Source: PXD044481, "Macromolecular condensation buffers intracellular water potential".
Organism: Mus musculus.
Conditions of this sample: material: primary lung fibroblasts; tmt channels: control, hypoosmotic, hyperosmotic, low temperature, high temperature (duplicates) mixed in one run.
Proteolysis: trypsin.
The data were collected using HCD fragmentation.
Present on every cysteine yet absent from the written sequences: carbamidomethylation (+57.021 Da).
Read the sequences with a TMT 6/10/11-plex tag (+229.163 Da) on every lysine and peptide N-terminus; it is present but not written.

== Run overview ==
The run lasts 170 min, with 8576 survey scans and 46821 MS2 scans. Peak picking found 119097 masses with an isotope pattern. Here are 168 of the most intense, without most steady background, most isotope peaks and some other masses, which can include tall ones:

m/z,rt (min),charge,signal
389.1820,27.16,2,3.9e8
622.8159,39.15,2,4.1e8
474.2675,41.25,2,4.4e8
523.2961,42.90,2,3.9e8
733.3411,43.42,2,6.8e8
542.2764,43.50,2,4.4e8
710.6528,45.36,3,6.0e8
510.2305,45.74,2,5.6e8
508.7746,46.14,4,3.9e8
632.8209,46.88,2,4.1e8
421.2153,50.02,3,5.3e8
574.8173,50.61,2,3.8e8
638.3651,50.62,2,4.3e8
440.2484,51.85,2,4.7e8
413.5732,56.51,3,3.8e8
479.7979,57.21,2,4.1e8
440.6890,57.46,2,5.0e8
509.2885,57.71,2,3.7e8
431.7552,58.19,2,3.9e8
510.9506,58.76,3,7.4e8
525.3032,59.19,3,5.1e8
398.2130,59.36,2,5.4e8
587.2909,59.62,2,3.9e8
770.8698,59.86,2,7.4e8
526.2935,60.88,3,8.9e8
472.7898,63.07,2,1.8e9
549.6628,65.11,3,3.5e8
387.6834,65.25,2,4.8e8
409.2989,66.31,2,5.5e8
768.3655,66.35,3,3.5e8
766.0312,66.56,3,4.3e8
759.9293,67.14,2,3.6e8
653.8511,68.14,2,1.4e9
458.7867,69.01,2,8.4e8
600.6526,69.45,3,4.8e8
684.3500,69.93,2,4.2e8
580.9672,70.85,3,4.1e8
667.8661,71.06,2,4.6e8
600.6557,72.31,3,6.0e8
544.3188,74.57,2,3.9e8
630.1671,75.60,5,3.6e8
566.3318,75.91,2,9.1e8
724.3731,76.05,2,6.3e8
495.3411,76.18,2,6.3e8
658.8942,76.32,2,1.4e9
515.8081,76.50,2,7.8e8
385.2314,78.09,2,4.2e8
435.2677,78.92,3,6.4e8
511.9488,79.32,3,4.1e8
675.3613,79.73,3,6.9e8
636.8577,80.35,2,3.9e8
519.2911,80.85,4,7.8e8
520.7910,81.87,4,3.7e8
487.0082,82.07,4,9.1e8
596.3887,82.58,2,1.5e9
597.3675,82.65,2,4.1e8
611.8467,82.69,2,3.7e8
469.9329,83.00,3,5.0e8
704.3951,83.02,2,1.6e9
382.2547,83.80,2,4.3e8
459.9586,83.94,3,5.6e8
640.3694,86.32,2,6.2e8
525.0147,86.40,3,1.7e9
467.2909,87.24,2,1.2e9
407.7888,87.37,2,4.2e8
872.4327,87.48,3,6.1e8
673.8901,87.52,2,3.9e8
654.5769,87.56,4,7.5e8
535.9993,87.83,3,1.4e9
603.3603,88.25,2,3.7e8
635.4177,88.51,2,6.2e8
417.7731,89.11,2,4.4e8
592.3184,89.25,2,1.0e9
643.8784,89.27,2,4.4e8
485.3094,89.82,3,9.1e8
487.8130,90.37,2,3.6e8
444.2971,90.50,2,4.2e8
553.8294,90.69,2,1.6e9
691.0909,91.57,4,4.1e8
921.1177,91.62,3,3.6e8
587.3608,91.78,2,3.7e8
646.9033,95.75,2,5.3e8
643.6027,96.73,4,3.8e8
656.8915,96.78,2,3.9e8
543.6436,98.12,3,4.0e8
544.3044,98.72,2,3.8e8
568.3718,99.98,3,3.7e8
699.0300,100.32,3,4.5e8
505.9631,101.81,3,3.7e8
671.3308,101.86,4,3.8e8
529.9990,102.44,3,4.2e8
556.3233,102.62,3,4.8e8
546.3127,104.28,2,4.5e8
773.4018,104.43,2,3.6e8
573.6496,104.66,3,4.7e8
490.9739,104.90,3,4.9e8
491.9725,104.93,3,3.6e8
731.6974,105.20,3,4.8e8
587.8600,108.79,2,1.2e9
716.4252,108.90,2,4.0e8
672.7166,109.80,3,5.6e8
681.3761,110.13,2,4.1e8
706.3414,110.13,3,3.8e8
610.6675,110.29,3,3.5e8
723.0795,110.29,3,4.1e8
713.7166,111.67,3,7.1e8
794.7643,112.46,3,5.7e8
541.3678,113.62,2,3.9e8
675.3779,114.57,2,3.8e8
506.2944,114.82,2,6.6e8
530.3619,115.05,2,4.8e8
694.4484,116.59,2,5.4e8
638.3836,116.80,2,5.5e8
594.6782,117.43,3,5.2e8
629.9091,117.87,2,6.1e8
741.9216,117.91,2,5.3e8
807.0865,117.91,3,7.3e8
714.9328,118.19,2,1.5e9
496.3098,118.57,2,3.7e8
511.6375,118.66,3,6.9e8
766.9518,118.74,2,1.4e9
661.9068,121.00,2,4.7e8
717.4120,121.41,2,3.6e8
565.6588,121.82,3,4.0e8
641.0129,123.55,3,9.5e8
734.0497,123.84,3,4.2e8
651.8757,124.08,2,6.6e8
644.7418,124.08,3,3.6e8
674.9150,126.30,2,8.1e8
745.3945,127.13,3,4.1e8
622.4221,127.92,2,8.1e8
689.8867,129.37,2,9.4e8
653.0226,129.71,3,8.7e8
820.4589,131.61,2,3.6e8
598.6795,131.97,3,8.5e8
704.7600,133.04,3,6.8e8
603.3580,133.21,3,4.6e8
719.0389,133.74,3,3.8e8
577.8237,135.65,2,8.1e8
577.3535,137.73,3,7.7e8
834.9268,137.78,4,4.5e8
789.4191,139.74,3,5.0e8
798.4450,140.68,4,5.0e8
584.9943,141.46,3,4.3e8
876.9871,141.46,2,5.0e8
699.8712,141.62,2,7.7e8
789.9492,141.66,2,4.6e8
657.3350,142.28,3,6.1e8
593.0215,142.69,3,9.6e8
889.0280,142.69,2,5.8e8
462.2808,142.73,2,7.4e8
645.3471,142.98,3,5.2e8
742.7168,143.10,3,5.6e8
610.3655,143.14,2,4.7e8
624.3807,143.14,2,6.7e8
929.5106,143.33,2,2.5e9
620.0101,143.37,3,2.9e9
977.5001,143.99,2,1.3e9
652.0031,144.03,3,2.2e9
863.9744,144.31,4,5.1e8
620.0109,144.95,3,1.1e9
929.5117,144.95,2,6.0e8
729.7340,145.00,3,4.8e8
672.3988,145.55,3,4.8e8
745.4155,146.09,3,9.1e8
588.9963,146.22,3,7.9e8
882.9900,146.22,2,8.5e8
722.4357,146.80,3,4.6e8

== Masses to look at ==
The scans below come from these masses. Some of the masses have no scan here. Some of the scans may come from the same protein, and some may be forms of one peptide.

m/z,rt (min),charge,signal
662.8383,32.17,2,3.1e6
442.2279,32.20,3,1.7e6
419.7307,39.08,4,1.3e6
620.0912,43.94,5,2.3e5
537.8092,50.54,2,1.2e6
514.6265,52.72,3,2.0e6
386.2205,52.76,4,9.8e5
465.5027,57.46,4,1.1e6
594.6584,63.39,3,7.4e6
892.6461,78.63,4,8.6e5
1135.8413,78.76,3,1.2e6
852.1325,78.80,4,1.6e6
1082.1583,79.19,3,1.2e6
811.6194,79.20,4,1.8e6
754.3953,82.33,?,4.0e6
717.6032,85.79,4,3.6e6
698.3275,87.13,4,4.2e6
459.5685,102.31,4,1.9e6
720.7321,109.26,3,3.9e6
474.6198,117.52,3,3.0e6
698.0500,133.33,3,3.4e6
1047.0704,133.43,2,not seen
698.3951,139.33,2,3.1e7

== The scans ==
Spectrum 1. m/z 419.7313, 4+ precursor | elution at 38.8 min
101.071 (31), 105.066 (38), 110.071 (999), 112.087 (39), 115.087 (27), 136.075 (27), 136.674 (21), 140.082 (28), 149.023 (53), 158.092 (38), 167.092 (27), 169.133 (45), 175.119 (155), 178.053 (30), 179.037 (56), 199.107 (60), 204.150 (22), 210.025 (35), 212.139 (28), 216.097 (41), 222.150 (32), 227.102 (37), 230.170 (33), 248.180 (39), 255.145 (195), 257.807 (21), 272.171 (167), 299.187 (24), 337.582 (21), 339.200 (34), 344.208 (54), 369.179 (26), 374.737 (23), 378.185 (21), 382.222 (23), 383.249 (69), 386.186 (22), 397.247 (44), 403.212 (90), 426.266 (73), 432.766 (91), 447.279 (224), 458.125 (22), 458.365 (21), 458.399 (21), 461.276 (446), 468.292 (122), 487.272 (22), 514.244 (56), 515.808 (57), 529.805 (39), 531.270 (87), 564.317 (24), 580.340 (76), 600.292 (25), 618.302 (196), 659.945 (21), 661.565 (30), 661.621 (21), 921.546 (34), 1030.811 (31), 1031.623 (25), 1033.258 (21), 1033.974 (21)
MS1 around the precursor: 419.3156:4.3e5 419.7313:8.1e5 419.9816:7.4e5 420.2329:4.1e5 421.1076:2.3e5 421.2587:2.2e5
Putative IDs:
1. GRPGPVAGHSQMPR | very high
Peaks accounted for: 175.119 y1, 272.171 y2, 403.212 y3, 531.270 y4, 618.302 y5, 378.185 y6^2+, 222.150 b2^2+, 299.187 b4^2+, 397.247 b6^2+, 432.766 b7^2+, 921.546 b8, 461.276 b8^2+, 529.805 b9^2+, 158.092 y1-NH3, 255.145 y2-NH3, 386.186 y3-NH3, 514.244 y4-NH3, 600.292 y5-H2O, 369.179 y6-H2O^2+, 426.266 b2-NH3, 580.340 b4-NH3, 339.200 b5-NH3^2+, 564.317 b10-H2O^2+, 216.097 internal SQ, 101.071 immonium Q, 110.071 immonium H, 112.087 immonium R-NH3, 230.170 cleaved tag

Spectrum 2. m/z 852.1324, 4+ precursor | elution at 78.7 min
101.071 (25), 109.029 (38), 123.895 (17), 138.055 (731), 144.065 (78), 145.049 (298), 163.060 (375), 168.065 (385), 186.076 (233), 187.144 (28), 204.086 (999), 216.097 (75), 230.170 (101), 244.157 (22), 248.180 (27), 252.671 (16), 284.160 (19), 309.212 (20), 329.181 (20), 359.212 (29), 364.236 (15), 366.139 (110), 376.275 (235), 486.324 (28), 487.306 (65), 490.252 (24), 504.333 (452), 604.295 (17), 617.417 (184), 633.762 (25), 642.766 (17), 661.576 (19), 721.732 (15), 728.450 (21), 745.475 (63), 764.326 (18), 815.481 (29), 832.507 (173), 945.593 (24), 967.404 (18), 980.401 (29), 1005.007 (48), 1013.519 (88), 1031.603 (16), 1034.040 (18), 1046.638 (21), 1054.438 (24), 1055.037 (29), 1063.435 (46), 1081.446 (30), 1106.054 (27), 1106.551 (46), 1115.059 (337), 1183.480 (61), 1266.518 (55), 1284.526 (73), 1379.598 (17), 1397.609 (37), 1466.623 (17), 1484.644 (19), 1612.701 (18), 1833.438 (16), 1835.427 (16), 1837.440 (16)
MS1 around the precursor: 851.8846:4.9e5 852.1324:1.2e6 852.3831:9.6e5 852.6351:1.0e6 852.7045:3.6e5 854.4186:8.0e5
Putative IDs:
1. EMN(HexNAc2Hex6)CSETISQIQK with an M+1 precursor | high
Peaks accounted for: 376.275 y1, 504.333 y2, 252.671 y2^2+, 617.417 y3, 309.212 y3^2+, 745.475 y4, 832.507 y5, 945.593 y6, 1046.638 y7, 359.212 b1, 490.252 b2, 604.295 b3, 764.326 b4, 980.401 b6, 1081.446 b7, 486.324 y2-H2O, 487.306 y2-NH3, 244.157 y2-NH3^2+, 728.450 y4-NH3, 815.481 y5-NH3, 1063.435 b7-H2O, 138.055 oxonium HexNAc fragment, 144.065 oxonium HexNAc fragment, 168.065 oxonium HexNAc-2H2O, 186.076 oxonium HexNAc-H2O, 204.086 oxonium HexNAc, 366.139 oxonium HexHexNAc, 1013.519 Y0^2+, 1115.059 Y1^2+, 216.097 internal SQ, 329.181 internal ISQ, 101.071 immonium Q, 230.170 cleaved tag

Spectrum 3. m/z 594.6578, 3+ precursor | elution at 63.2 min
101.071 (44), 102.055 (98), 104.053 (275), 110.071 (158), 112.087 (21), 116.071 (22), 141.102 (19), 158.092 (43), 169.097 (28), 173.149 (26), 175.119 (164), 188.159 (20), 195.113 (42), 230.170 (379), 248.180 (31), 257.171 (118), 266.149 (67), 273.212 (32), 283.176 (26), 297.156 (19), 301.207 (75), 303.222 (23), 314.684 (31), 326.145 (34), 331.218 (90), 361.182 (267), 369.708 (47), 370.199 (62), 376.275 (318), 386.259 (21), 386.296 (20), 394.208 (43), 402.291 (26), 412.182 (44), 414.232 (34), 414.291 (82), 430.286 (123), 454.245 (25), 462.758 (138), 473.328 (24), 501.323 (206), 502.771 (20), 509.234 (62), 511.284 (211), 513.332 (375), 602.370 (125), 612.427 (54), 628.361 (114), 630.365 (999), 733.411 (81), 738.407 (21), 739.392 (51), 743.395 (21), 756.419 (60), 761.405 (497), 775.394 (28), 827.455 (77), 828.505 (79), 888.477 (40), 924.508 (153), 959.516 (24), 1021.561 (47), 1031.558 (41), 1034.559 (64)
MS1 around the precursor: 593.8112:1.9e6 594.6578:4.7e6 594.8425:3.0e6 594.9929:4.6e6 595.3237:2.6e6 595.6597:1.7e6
Putative IDs:
1. TVAEMPPAQDHK | very high
Peaks accounted for: 376.275 y1, 513.332 y2, 257.171 y2^2+, 628.361 y3, 314.684 y3^2+, 756.419 y4, 827.455 y5, 414.232 y5^2+, 924.508 y6, 462.758 y6^2+, 1021.561 y7, 511.284 y7^2+, 331.218 b1, 430.286 b2, 501.323 b3, 630.365 b4, 761.405 b5, 738.407 y4-H2O, 739.392 y4-NH3, 369.708 y4-H2O^2+, 370.199 y4-NH3^2+, 454.245 y6-NH3^2+, 502.771 y7-NH3^2+, 743.395 b5-H2O, 303.222 a1, 402.291 a2, 473.328 a3, 602.370 a4, 733.411 a5, 141.102 internal PA-CO, 169.097 internal PA, 195.113 internal PP, 266.149 internal PPA, 297.156 internal PAQ, 394.208 internal PPAQ, 412.182 internal PAQD, 509.234 internal PPAQD, 101.071 immonium Q, 102.055 immonium E, 104.053 immonium M, 110.071 immonium H, 230.170 cleaved tag

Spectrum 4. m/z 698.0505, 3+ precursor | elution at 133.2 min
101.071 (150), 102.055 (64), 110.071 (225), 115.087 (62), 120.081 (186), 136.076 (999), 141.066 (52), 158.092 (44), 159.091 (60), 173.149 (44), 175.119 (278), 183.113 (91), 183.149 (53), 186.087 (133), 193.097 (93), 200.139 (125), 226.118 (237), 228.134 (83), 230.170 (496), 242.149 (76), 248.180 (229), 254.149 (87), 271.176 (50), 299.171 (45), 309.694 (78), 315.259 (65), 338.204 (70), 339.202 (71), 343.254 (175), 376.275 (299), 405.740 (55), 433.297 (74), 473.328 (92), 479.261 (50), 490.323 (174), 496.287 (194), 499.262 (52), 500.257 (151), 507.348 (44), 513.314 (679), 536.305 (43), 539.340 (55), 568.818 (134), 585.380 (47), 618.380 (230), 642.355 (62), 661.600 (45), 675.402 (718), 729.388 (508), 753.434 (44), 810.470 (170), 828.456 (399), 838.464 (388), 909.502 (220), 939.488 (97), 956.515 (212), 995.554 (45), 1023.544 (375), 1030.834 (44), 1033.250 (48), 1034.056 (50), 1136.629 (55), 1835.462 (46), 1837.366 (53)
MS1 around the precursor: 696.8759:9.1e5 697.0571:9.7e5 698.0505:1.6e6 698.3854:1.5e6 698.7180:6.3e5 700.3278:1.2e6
Putative IDs:
1. LFQGYANLQVSEPQIR | very high
Peaks accounted for: 175.119 y1, 513.314 y4, 642.355 y5, 729.388 y6, 828.456 y7, 956.515 y8, 343.254 b1, 490.323 b2, 618.380 b3, 675.402 b4, 838.464 b5, 909.502 b6, 1023.544 b7, 1136.629 b8, 158.092 y1-NH3, 271.176 y2-NH3, 496.287 y4-NH3, 939.488 y8-NH3, 315.259 a1, 810.470 a5, 995.554 a7, 186.087 internal QG, 200.139 internal NL-CO, 226.118 internal PQ, 228.134 internal NL, 242.149 internal LQ, 299.171 internal ANL, 339.202 internal PQI, 101.071 immonium Q, 102.055 immonium E, 120.081 immonium F, 136.076 immonium Y, 230.170 cleaved tag

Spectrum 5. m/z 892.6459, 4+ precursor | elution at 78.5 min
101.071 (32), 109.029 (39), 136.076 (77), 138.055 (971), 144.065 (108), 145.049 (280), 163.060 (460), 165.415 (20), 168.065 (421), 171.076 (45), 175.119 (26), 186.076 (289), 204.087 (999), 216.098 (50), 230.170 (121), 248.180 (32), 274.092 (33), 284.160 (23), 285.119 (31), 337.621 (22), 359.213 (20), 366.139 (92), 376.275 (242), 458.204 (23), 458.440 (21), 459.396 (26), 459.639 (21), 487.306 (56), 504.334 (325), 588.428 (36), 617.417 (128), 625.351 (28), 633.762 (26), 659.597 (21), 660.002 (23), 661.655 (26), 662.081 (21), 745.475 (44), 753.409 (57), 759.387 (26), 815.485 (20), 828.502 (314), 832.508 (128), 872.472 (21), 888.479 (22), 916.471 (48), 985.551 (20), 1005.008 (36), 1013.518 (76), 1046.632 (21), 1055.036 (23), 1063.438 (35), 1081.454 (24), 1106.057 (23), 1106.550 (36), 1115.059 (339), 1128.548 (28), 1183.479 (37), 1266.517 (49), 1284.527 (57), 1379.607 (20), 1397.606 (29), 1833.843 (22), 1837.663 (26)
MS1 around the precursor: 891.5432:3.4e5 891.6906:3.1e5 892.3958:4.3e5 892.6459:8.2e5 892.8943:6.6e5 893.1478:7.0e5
Putative IDs:
1. EMN(HexNAc2Hex7)CSETISQIQK with an M+1 precursor | high
Peaks accounted for: 376.275 y1, 504.334 y2, 617.417 y3, 745.475 y4, 832.508 y5, 1046.632 y7, 359.213 b1, 1081.454 b7, 487.306 y2-NH3, 815.485 y5-NH3, 1063.438 b7-H2O, 138.055 oxonium HexNAc fragment, 144.065 oxonium HexNAc fragment, 168.065 oxonium HexNAc-2H2O, 186.076 oxonium HexNAc-H2O, 204.087 oxonium HexNAc, 366.139 oxonium HexHexNAc, 1013.518 Y0^2+, 1115.059 Y1^2+, 216.098 internal SQ, 101.071 immonium Q, 230.170 cleaved tag

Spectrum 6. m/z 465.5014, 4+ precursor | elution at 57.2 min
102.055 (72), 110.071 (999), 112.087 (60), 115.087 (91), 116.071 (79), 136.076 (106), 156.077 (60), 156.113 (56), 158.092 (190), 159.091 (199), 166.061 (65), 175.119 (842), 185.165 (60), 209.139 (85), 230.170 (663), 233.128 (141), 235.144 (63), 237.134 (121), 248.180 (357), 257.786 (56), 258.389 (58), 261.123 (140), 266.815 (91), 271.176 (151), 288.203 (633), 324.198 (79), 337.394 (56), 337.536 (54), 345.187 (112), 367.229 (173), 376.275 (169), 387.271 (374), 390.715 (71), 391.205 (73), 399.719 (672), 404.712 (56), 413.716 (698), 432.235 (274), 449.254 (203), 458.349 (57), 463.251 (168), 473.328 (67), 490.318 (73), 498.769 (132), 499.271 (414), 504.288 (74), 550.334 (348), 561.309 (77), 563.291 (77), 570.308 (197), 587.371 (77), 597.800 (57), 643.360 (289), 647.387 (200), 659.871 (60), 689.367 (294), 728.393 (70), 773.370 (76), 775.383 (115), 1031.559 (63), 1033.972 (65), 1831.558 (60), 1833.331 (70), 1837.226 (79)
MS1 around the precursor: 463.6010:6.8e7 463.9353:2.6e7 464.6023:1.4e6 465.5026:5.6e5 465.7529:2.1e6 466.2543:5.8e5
Putative IDs:
1. HHGQHVAESPYVLR | very high
Peaks accounted for: 175.119 y1, 288.203 y2, 387.271 y3, 550.334 y4, 647.387 y5, 324.198 y5^2+, 432.235 y7^2+, 367.229 b1, 504.288 b2, 561.309 b3, 689.367 b4, 345.187 b4^2+, 413.716 b5^2+, 463.251 b6^2+, 498.769 b7^2+, 563.291 b8^2+, 158.092 y1-NH3, 271.176 y2-NH3, 404.712 b5-H2O^2+, 597.800 b9-H2O^2+, 209.139 internal HV-CO, 233.128 internal PY-CO, 237.134 internal HV, 261.123 internal PY, 102.055 immonium E, 110.071 immonium H, 112.087 immonium R-NH3, 136.076 immonium Y, 230.170 cleaved tag

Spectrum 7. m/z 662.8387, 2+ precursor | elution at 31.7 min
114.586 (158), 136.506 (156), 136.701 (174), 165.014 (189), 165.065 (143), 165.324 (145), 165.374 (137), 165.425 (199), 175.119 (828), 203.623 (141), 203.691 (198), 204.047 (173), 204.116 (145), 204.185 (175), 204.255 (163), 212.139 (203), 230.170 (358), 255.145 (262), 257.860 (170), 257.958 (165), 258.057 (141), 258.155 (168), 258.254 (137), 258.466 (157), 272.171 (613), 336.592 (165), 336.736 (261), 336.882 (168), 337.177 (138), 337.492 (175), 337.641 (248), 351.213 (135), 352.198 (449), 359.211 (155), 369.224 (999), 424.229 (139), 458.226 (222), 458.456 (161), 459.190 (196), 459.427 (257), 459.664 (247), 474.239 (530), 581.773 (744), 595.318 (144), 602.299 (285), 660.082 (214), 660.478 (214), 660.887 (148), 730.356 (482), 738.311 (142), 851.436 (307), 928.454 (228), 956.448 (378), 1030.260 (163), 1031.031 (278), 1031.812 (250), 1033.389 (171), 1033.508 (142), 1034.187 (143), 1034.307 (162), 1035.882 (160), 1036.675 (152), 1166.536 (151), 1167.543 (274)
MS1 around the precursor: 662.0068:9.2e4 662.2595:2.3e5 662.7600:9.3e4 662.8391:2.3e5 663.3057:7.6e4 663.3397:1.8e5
Putative IDs:
1. EDQQPEPPR | very high
Peaks accounted for: 175.119 y1, 272.171 y2, 369.224 y3, 595.318 y5, 851.436 y7, 359.211 b1, 474.239 b2, 602.299 b3, 730.356 b4, 956.448 b6, 255.145 y2-NH3, 351.213 y3-H2O, 352.198 y3-NH3, 928.454 a6, 230.170 cleaved tag

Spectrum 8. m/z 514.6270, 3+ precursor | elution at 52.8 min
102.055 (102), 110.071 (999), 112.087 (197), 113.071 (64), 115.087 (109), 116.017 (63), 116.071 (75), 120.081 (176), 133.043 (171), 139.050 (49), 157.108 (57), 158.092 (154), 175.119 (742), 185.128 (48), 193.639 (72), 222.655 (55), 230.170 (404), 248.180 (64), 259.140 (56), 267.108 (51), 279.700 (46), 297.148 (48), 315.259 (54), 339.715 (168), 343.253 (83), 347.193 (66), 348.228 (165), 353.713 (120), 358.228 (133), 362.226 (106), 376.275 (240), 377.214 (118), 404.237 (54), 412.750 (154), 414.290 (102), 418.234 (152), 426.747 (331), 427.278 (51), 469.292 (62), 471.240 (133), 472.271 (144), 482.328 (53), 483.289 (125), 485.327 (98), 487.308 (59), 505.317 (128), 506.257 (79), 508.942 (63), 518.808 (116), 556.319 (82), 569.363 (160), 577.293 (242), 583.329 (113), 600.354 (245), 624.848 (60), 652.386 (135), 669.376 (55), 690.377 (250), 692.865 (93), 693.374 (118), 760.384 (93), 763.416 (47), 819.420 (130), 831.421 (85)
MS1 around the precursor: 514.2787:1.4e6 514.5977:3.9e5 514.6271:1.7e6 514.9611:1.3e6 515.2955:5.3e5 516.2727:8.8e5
Putative IDs:
1. RLSHELAETTR | high
Peaks accounted for: 175.119 y1, 377.214 y3, 506.257 y4, 577.293 y5, 690.377 y6, 819.420 y7, 193.639 b1^2+, 362.226 b4^2+, 426.747 b5^2+, 483.289 b6^2+, 518.808 b7^2+, 583.329 b8^2+, 157.108 y1-H2O, 158.092 y1-NH3, 259.140 y2-NH3, 482.328 b2-NH3, 569.363 b3-NH3, 353.713 b4-NH3^2+, 418.234 b5-NH3^2+, 624.848 b9-H2O^2+, 185.128 internal LA, 267.108 internal HE, 102.055 immonium E, 110.071 immonium H, 112.087 immonium R-NH3, 230.170 cleaved tag
Apparently also in the isolation window: LAADCAHELRR (3+), giving 414.290 b2, 485.327 b3, 600.354 b4, 760.384 b5, 831.421 b6

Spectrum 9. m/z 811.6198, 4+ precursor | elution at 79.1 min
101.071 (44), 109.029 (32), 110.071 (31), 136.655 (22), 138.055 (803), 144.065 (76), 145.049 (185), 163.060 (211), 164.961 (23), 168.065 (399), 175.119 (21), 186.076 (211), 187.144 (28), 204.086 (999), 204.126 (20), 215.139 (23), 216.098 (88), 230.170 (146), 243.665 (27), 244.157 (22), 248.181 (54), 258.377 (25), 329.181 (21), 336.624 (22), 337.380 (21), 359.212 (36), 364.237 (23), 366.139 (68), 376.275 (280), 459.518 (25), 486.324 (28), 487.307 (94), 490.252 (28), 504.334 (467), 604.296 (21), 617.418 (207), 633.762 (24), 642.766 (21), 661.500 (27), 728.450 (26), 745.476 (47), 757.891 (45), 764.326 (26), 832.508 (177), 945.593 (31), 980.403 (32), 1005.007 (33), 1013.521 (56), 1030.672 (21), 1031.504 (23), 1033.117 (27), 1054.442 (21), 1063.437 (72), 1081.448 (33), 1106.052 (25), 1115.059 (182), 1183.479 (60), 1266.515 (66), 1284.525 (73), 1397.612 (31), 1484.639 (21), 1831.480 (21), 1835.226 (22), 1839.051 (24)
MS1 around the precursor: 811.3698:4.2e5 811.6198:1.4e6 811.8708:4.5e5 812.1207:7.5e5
Putative IDs:
1. EMN(HexNAc2Hex5)CSETISQIQK with an M+1 precursor | high
Peaks accounted for: 376.275 y1, 504.334 y2, 617.418 y3, 745.476 y4, 832.508 y5, 945.593 y6, 359.212 b1, 490.252 b2, 604.296 b3, 764.326 b4, 980.403 b6, 1081.448 b7, 486.324 y2-H2O, 487.307 y2-NH3, 244.157 y2-NH3^2+, 728.450 y4-NH3, 1063.437 b7-H2O, 138.055 oxonium HexNAc fragment, 144.065 oxonium HexNAc fragment, 168.065 oxonium HexNAc-2H2O, 186.076 oxonium HexNAc-H2O, 204.086 oxonium HexNAc, 366.139 oxonium HexHexNAc, 1013.521 Y0^2+, 1115.059 Y1^2+, 187.144 internal TI-CO, 215.139 internal TI, 216.098 internal SQ, 329.181 internal ISQ, 101.071 immonium Q, 230.170 cleaved tag

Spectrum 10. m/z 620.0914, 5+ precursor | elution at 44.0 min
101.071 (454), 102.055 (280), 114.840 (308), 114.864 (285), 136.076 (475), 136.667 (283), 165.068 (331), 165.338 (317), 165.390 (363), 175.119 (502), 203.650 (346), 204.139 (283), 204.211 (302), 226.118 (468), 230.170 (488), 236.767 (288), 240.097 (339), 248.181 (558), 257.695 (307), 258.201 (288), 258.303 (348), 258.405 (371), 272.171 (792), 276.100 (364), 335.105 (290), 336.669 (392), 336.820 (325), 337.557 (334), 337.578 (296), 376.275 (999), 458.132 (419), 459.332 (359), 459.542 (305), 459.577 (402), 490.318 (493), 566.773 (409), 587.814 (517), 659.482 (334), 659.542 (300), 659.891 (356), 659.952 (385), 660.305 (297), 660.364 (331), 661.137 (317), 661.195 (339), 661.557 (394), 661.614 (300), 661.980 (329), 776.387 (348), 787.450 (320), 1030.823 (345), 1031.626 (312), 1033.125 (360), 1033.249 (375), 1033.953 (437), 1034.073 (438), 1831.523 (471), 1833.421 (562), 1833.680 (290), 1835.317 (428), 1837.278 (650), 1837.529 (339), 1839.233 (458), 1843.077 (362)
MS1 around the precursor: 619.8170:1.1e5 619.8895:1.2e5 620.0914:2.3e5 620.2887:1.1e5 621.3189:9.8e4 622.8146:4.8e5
Putative IDs: unidentified

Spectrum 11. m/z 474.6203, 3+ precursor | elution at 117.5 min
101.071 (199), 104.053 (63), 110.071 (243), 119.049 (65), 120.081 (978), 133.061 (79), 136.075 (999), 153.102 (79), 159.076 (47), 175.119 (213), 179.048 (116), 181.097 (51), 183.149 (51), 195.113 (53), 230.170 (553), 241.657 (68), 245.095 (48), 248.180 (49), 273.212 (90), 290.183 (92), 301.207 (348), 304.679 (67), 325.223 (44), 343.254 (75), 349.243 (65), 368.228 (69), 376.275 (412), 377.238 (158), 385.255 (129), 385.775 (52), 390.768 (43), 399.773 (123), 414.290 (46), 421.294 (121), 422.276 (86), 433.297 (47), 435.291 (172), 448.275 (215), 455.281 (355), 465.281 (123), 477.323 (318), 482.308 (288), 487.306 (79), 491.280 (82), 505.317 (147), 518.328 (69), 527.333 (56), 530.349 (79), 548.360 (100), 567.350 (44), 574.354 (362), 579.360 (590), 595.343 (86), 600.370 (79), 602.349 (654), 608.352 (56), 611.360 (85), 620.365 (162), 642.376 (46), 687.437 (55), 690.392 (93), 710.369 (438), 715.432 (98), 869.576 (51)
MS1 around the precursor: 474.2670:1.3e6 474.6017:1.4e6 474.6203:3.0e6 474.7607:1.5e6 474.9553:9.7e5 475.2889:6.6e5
Putative IDs:
1. APGFLQPPPLR | very high
Peaks accounted for: 175.119 y1, 385.255 y3, 482.308 y4, 241.657 y4^2+, 579.360 y5, 290.183 y5^2+, 301.207 b1, 455.281 b3, 602.349 b4, 715.432 b5, 368.228 y3-NH3, 465.281 y4-NH3, 690.392 y6-NH3, 273.212 a1, 574.354 a4, 687.437 a5, 101.071 immonium Q, 120.081 immonium F, 230.170 cleaved tag

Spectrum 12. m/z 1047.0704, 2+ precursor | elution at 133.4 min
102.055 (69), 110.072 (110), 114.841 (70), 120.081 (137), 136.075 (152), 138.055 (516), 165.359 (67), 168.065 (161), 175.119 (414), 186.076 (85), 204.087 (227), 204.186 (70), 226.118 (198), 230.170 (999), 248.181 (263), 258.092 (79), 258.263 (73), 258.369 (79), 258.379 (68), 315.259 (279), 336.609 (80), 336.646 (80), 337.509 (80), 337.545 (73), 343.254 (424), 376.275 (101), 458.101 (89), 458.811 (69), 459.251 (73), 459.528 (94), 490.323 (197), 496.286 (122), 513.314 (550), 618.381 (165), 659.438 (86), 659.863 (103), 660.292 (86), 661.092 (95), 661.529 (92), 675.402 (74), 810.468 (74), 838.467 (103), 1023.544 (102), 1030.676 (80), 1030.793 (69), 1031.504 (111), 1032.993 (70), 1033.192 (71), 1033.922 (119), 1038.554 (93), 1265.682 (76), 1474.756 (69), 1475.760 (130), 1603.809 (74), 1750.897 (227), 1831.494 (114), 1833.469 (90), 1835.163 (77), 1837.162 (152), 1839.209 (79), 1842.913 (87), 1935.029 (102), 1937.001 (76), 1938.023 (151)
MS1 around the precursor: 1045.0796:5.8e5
Against scan 4, this peptide measures about 1.00 Da heavier. Shared peaks include that scan's b1, b2, b3, b4, b5, b7, y1 and y4.
Putative IDs:
1. LFQGYANLQ(deam)VSEPQIR | moderate
2. LFQGYANLQVSEPQIR with an M+1 precursor | very low
The 1 Da shift has two readings: isotope or deamidation.
Peaks accounted for (best match): 175.119 y1, 513.314 y4, 1475.760 y13, 1603.809 y14, 343.254 b1, 490.323 b2, 618.381 b3, 675.402 b4, 838.467 b5, 1023.544 b7, 1265.682 b9, 496.286 y4-NH3, 315.259 a1, 810.468 a5, 1038.554 prec-NH3^2+, 102.055 immonium E, 120.081 immonium F, 136.075 immonium Y, 230.170 cleaved tag

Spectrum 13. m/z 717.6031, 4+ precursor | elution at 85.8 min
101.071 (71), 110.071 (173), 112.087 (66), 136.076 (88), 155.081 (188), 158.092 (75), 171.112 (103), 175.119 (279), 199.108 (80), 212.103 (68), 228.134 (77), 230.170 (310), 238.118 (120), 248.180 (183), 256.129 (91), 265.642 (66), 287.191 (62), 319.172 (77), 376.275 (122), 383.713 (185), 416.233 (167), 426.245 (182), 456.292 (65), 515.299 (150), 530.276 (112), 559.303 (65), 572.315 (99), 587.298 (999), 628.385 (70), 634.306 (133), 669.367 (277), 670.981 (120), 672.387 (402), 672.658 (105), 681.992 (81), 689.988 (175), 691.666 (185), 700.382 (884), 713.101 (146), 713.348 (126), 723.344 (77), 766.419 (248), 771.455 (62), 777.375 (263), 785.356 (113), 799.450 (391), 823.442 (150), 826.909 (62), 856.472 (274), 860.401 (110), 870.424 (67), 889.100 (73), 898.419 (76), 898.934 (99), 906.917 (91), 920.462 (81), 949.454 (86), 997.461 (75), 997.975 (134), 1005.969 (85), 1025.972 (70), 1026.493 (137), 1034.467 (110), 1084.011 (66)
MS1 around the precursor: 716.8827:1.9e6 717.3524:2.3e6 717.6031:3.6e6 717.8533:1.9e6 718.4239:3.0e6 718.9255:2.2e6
Putative IDs:
1. SAPSEEEEYARLVM(ox)EAQPEWLR with an M+2 precursor | very low
Peaks accounted for: 175.119 y1, 700.382 y5, 572.315 b4, 158.092 y1-NH3, 101.071 immonium Q, 112.087 immonium R-NH3, 136.076 immonium Y, 230.170 cleaved tag

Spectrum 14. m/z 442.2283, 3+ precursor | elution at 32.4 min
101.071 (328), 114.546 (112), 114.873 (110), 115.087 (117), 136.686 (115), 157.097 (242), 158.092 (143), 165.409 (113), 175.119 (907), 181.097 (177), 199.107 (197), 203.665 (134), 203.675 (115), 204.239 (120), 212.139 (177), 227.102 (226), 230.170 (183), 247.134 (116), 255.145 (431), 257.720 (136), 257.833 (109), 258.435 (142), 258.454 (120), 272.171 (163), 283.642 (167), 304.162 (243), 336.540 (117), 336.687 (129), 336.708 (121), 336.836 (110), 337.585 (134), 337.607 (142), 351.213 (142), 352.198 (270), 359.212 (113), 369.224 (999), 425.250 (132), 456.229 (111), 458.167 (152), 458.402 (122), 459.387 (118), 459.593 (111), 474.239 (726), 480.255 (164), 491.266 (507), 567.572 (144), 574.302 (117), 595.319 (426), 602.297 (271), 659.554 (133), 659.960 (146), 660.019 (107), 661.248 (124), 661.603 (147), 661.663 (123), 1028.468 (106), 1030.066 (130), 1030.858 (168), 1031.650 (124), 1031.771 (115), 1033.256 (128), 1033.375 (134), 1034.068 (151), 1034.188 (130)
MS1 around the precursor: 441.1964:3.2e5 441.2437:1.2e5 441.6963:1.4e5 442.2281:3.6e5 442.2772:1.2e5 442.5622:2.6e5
Same neutral mass as scan 7, in a different charge state. Shared peaks include scan 7's b1, b2, b3, y1, y2, y3 and y5.
Putative IDs:
1. EDQQPEPPR | very high
Peaks accounted for: 175.119 y1, 272.171 y2, 369.224 y3, 595.319 y5, 359.212 b1, 474.239 b2, 602.297 b3, 158.092 y1-NH3, 255.145 y2-NH3, 351.213 y3-H2O, 352.198 y3-NH3, 480.255 y4-H2O, 456.229 b2-H2O, 574.302 a3, 101.071 immonium Q, 230.170 cleaved tag

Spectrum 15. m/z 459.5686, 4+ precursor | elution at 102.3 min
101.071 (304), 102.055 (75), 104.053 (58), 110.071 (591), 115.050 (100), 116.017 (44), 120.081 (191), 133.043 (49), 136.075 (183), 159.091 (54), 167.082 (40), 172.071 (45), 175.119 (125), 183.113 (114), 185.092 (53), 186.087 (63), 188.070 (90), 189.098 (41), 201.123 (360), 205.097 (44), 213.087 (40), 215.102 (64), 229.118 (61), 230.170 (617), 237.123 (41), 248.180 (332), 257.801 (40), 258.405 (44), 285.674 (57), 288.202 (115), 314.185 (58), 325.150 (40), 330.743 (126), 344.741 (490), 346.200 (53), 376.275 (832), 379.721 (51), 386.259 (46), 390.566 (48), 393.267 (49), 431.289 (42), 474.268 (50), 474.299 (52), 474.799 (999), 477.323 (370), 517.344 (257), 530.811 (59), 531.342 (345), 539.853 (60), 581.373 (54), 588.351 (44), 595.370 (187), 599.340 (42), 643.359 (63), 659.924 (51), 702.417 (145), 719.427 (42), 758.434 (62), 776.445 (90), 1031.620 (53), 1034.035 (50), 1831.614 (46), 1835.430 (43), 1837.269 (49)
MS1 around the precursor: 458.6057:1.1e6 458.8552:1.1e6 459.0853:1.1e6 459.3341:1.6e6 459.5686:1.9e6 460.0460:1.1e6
Putative IDs: no peptide assigned

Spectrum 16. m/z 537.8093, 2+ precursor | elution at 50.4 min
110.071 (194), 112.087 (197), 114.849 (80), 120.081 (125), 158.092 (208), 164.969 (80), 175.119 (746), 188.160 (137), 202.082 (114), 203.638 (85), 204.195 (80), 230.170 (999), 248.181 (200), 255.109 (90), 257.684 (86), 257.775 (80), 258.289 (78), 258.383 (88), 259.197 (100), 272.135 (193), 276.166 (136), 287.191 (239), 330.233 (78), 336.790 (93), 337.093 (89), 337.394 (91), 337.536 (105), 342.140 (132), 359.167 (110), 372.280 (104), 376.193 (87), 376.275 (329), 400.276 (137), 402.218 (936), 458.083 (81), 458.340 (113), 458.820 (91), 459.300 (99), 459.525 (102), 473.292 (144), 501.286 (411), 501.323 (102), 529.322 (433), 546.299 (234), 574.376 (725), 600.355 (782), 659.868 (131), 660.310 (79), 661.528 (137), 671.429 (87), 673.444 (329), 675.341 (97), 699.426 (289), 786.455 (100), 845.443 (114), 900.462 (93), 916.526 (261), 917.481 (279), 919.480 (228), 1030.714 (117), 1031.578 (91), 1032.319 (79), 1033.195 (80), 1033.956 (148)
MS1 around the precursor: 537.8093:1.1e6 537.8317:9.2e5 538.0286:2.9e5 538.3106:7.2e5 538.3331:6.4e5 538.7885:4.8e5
Putative IDs:
1. GLEAVSNR | very high
Peaks accounted for: 175.119 y1, 376.193 y3, 546.299 y5, 675.341 y6, 287.191 b1, 400.276 b2, 529.322 b3, 600.355 b4, 699.426 b5, 786.455 b6, 158.092 y1-NH3, 272.135 y2-NH3, 359.167 y3-NH3, 259.197 a1, 372.280 a2, 501.323 a3, 671.429 a5, 112.087 immonium R-NH3, 230.170 cleaved tag

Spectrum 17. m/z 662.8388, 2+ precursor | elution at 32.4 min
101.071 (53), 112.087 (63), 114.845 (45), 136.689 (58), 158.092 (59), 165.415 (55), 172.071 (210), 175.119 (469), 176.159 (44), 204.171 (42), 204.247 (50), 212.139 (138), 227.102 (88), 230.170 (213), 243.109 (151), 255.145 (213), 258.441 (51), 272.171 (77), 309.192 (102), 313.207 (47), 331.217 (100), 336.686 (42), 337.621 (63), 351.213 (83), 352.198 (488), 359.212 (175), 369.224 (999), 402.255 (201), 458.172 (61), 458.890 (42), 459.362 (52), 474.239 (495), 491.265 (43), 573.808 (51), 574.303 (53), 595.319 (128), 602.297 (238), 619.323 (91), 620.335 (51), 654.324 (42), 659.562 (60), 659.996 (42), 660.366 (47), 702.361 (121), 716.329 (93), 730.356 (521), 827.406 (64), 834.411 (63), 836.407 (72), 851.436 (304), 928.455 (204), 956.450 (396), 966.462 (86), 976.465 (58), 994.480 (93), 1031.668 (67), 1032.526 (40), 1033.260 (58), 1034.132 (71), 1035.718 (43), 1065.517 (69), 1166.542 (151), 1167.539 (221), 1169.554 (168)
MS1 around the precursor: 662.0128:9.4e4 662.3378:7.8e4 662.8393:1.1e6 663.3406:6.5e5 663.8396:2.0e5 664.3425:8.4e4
The same neutral mass as scan 14, at another charge and at about the same time. Shared peaks include that scan's b1, b2, b3, y1, y2, y3 and y5.
Putative IDs:
1. EDQQPEPPR | very high
Peaks accounted for: 175.119 y1, 272.171 y2, 369.224 y3, 595.319 y5, 851.436 y7, 966.462 y8, 359.212 b1, 474.239 b2, 602.297 b3, 730.356 b4, 827.406 b5, 956.450 b6, 158.092 y1-NH3, 255.145 y2-NH3, 351.213 y3-H2O, 352.198 y3-NH3, 834.411 y7-NH3, 331.217 a1, 574.303 a3, 702.361 a4, 928.455 a6, 654.324 prec-NH3^2+, 227.102 internal PE, 101.071 immonium Q, 112.087 immonium R-NH3, 230.170 cleaved tag

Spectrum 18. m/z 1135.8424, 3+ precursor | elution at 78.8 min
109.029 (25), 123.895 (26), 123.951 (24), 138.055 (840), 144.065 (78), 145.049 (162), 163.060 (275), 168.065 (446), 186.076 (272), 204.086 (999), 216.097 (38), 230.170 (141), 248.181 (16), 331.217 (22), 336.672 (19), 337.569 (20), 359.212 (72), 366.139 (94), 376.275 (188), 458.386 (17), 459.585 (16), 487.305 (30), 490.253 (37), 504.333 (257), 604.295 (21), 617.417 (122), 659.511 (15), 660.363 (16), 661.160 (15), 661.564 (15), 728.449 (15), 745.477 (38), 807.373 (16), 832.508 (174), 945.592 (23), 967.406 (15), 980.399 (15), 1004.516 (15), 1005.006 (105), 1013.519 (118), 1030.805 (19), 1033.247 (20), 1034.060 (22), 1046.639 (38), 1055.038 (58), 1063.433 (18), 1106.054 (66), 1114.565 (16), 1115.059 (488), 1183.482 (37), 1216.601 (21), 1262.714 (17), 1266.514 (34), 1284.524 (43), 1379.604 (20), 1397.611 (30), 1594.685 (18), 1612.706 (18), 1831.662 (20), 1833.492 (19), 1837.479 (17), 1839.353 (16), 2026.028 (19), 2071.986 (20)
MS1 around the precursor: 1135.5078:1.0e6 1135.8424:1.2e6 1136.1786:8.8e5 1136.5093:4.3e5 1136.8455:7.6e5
Putative IDs:
1. EMN(HexNAc2Hex6)CSETISQIQK with an M+1 precursor | high
Peaks accounted for: 376.275 y1, 504.333 y2, 617.417 y3, 745.477 y4, 832.508 y5, 945.592 y6, 1046.639 y7, 1262.714 y9, 359.212 b1, 490.253 b2, 604.295 b3, 980.399 b6, 487.305 y2-NH3, 728.449 y4-NH3, 1063.433 b7-H2O, 331.217 a1, 138.055 oxonium HexNAc fragment, 144.065 oxonium HexNAc fragment, 168.065 oxonium HexNAc-2H2O, 186.076 oxonium HexNAc-H2O, 204.086 oxonium HexNAc, 366.139 oxonium HexHexNAc, 1013.519 Y0^2+, 1115.059 Y1^2+, 1216.601 Y2^2+, 2026.028 Y0, 216.097 internal SQ, 230.170 cleaved tag

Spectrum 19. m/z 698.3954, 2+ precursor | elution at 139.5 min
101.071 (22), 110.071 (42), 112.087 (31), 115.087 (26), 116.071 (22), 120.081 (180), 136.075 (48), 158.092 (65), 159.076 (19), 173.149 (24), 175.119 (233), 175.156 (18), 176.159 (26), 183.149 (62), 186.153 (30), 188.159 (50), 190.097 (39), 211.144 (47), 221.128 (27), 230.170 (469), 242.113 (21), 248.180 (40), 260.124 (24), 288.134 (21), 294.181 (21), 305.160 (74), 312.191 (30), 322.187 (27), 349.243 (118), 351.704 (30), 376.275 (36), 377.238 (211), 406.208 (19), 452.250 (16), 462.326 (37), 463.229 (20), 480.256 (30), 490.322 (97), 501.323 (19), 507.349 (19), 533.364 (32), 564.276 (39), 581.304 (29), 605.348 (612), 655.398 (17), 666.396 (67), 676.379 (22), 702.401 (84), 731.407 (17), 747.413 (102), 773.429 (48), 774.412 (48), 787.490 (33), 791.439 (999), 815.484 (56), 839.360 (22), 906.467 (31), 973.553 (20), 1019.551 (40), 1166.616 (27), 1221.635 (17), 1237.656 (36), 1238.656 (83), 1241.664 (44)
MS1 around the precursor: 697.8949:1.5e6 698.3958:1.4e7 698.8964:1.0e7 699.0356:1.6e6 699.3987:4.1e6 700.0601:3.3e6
Putative IDs:
1. FLDPITGTFR | very high
Peaks accounted for: 175.119 y1, 322.187 y2, 480.256 y4, 581.304 y5, 791.439 y7, 906.467 y8, 1019.551 y9, 377.238 b1, 490.322 b2, 605.348 b3, 702.401 b4, 815.484 b5, 973.553 b7, 158.092 y1-NH3, 305.160 y2-NH3, 406.208 y3-NH3, 463.229 y4-NH3, 564.276 y5-NH3, 676.379 y6-H2O, 773.429 y7-H2O, 774.412 y7-NH3, 349.243 a1, 462.326 a2, 787.490 a5, 159.076 internal TG, 183.149 internal PI-CO, 211.144 internal PI, 242.113 internal TGT-H2O, 260.124 internal TGT, 294.181 internal PIT-H2O, 312.191 internal PIT, 112.087 immonium R-NH3, 120.081 immonium F, 230.170 cleaved tag

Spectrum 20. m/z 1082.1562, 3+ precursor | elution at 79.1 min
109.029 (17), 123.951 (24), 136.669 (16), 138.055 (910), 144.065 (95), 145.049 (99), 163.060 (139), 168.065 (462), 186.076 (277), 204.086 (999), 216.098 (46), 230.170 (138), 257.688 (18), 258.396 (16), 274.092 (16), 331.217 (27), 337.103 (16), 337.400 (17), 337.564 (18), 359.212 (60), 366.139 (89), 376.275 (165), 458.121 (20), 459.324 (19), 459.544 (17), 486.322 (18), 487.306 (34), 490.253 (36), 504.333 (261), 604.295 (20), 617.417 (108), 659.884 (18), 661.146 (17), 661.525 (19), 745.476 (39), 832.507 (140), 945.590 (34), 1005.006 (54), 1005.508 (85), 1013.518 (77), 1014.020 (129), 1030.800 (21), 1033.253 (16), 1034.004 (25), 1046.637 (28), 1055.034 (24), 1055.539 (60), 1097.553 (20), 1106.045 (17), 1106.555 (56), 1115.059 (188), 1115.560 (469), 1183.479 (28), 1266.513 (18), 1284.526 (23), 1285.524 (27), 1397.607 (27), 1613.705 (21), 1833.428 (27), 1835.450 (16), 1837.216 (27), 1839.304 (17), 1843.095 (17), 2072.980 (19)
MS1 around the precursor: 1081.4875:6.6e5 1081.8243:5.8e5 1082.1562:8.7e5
Putative IDs:
1. EMN(HexNAc2Hex5)CSETISQIQK with an M+2 precursor | high
Peaks accounted for: 376.275 y1, 504.333 y2, 617.417 y3, 745.476 y4, 832.507 y5, 945.590 y6, 1046.637 y7, 359.212 b1, 490.253 b2, 604.295 b3, 486.322 y2-H2O, 487.306 y2-NH3, 331.217 a1, 138.055 oxonium HexNAc fragment, 144.065 oxonium HexNAc fragment, 168.065 oxonium HexNAc-2H2O, 186.076 oxonium HexNAc-H2O, 204.086 oxonium HexNAc, 366.139 oxonium HexHexNAc, 1013.518 Y0^2+, 1115.059 Y1^2+, 216.098 internal SQ, 230.170 cleaved tag, 1014.020 Y0^2+ M+1, 1115.560 Y1^2+ M+1

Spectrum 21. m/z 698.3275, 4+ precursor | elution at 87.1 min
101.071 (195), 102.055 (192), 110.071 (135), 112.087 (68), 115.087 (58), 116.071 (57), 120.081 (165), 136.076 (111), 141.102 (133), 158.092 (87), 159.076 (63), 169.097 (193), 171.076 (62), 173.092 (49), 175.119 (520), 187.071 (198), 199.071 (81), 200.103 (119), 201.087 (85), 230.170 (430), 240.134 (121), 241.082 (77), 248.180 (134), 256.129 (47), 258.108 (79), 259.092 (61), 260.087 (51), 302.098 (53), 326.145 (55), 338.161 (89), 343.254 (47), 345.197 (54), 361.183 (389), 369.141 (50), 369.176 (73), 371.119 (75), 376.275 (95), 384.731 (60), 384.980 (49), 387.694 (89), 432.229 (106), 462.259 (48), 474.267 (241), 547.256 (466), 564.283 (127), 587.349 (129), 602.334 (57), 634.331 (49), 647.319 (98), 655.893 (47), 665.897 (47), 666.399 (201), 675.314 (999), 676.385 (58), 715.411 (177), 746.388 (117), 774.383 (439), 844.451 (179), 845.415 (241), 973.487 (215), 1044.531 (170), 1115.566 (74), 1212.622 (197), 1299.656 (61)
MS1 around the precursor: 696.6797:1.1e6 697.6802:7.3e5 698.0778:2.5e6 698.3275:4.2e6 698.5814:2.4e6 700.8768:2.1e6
Putative IDs:
1. DSDQVAQSDGEESPAAEEQLLGER with an M+1 precursor | very high
Peaks accounted for: 175.119 y1, 361.183 y3, 474.267 y4, 587.349 y5, 715.411 y6, 844.451 y7, 1044.531 y9, 1115.566 y10, 1212.622 y11, 1299.656 y12, 345.197 b1, 432.229 b2, 547.256 b3, 675.314 b4, 774.383 b5, 845.415 b6, 973.487 b7, 158.092 y1-NH3, 647.319 a4, 746.388 a5, 141.102 internal PA-CO, 159.076 internal GE-CO, 169.097 internal PA, 173.092 internal AE-CO, 187.071 internal GE, 200.103 internal AQ, 201.087 internal AE, 240.134 internal PAA, 241.082 internal EE-H2O, 256.129 internal SPA, 258.108 internal EQ, 259.092 internal EE, 260.087 internal SDG, 302.098 internal DGE, 369.176 internal PAAE, 101.071 immonium Q, 102.055 immonium E, 112.087 immonium R-NH3, 230.170 cleaved tag

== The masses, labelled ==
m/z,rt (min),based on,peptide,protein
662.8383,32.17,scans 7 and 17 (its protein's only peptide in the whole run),EDQQPEPPR,Lrrn4cl (rests on one peptide)
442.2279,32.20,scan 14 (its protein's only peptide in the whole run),EDQQPEPPR,Lrrn4cl (rests on one peptide)
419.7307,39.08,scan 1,GRPGPVAGHSQMPR,Sec31a
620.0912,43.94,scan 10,unlabelled,-
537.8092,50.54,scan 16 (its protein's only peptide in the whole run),GLEAVSNR,Rc3h1 (rests on one peptide)
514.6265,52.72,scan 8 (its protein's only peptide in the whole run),RLSHELAETTR,Bicd2 (rests on one peptide)
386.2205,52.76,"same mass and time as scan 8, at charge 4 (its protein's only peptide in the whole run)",RLSHELAETTR,Bicd2 (rests on one peptide)
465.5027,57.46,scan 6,HHGQHVAESPYVLR,Poglut2
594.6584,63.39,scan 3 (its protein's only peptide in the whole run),TVAEMPPAQDHK,Gart (rests on one peptide)
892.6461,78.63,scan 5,EMN(HexNAc2Hex7)CSETISQIQK with an M+1 precursor,Poglut2
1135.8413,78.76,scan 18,EMN(HexNAc2Hex6)CSETISQIQK with an M+1 precursor,Poglut2
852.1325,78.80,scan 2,EMN(HexNAc2Hex6)CSETISQIQK with an M+1 precursor,Poglut2
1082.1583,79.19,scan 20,EMN(HexNAc2Hex5)CSETISQIQK with an M+2 precursor,Poglut2
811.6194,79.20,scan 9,EMN(HexNAc2Hex5)CSETISQIQK with an M+1 precursor,Poglut2
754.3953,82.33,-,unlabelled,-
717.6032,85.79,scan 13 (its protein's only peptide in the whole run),SAPSEEEEYARLVM(ox)EAQPEWLR with an M+2 precursor (only a guess),"Bicd2, if the peptide is right (rests on one peptide)"
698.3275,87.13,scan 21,DSDQVAQSDGEESPAAEEQLLGER with an M+1 precursor,Sec31a
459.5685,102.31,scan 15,unlabelled,-
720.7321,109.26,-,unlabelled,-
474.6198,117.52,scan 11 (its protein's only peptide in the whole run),APGFLQPPPLR,Paip1 (rests on one peptide)
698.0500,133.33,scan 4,LFQGYANLQVSEPQIR,Poglut2
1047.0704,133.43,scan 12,LFQGYANLQ(deam)VSEPQIR (uncertain),Poglut2
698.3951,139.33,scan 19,FLDPITGTFR,Usp8

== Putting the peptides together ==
- Scans 1 and 21: 2 peptides of Protein transport protein Sec31A (Sec31a, Q3UPL0). These scans cover residues 519-542 and 811-824 of its 1230 residues.
- Scans 2, 4, 5, 6, 9, 12, 18 and 20: 3 peptides of Protein O-glucosyltransferase 2 (Poglut2, Q9JHP7). These scans cover residues 116-129, 150-162 and 459-474 of its 502 residues.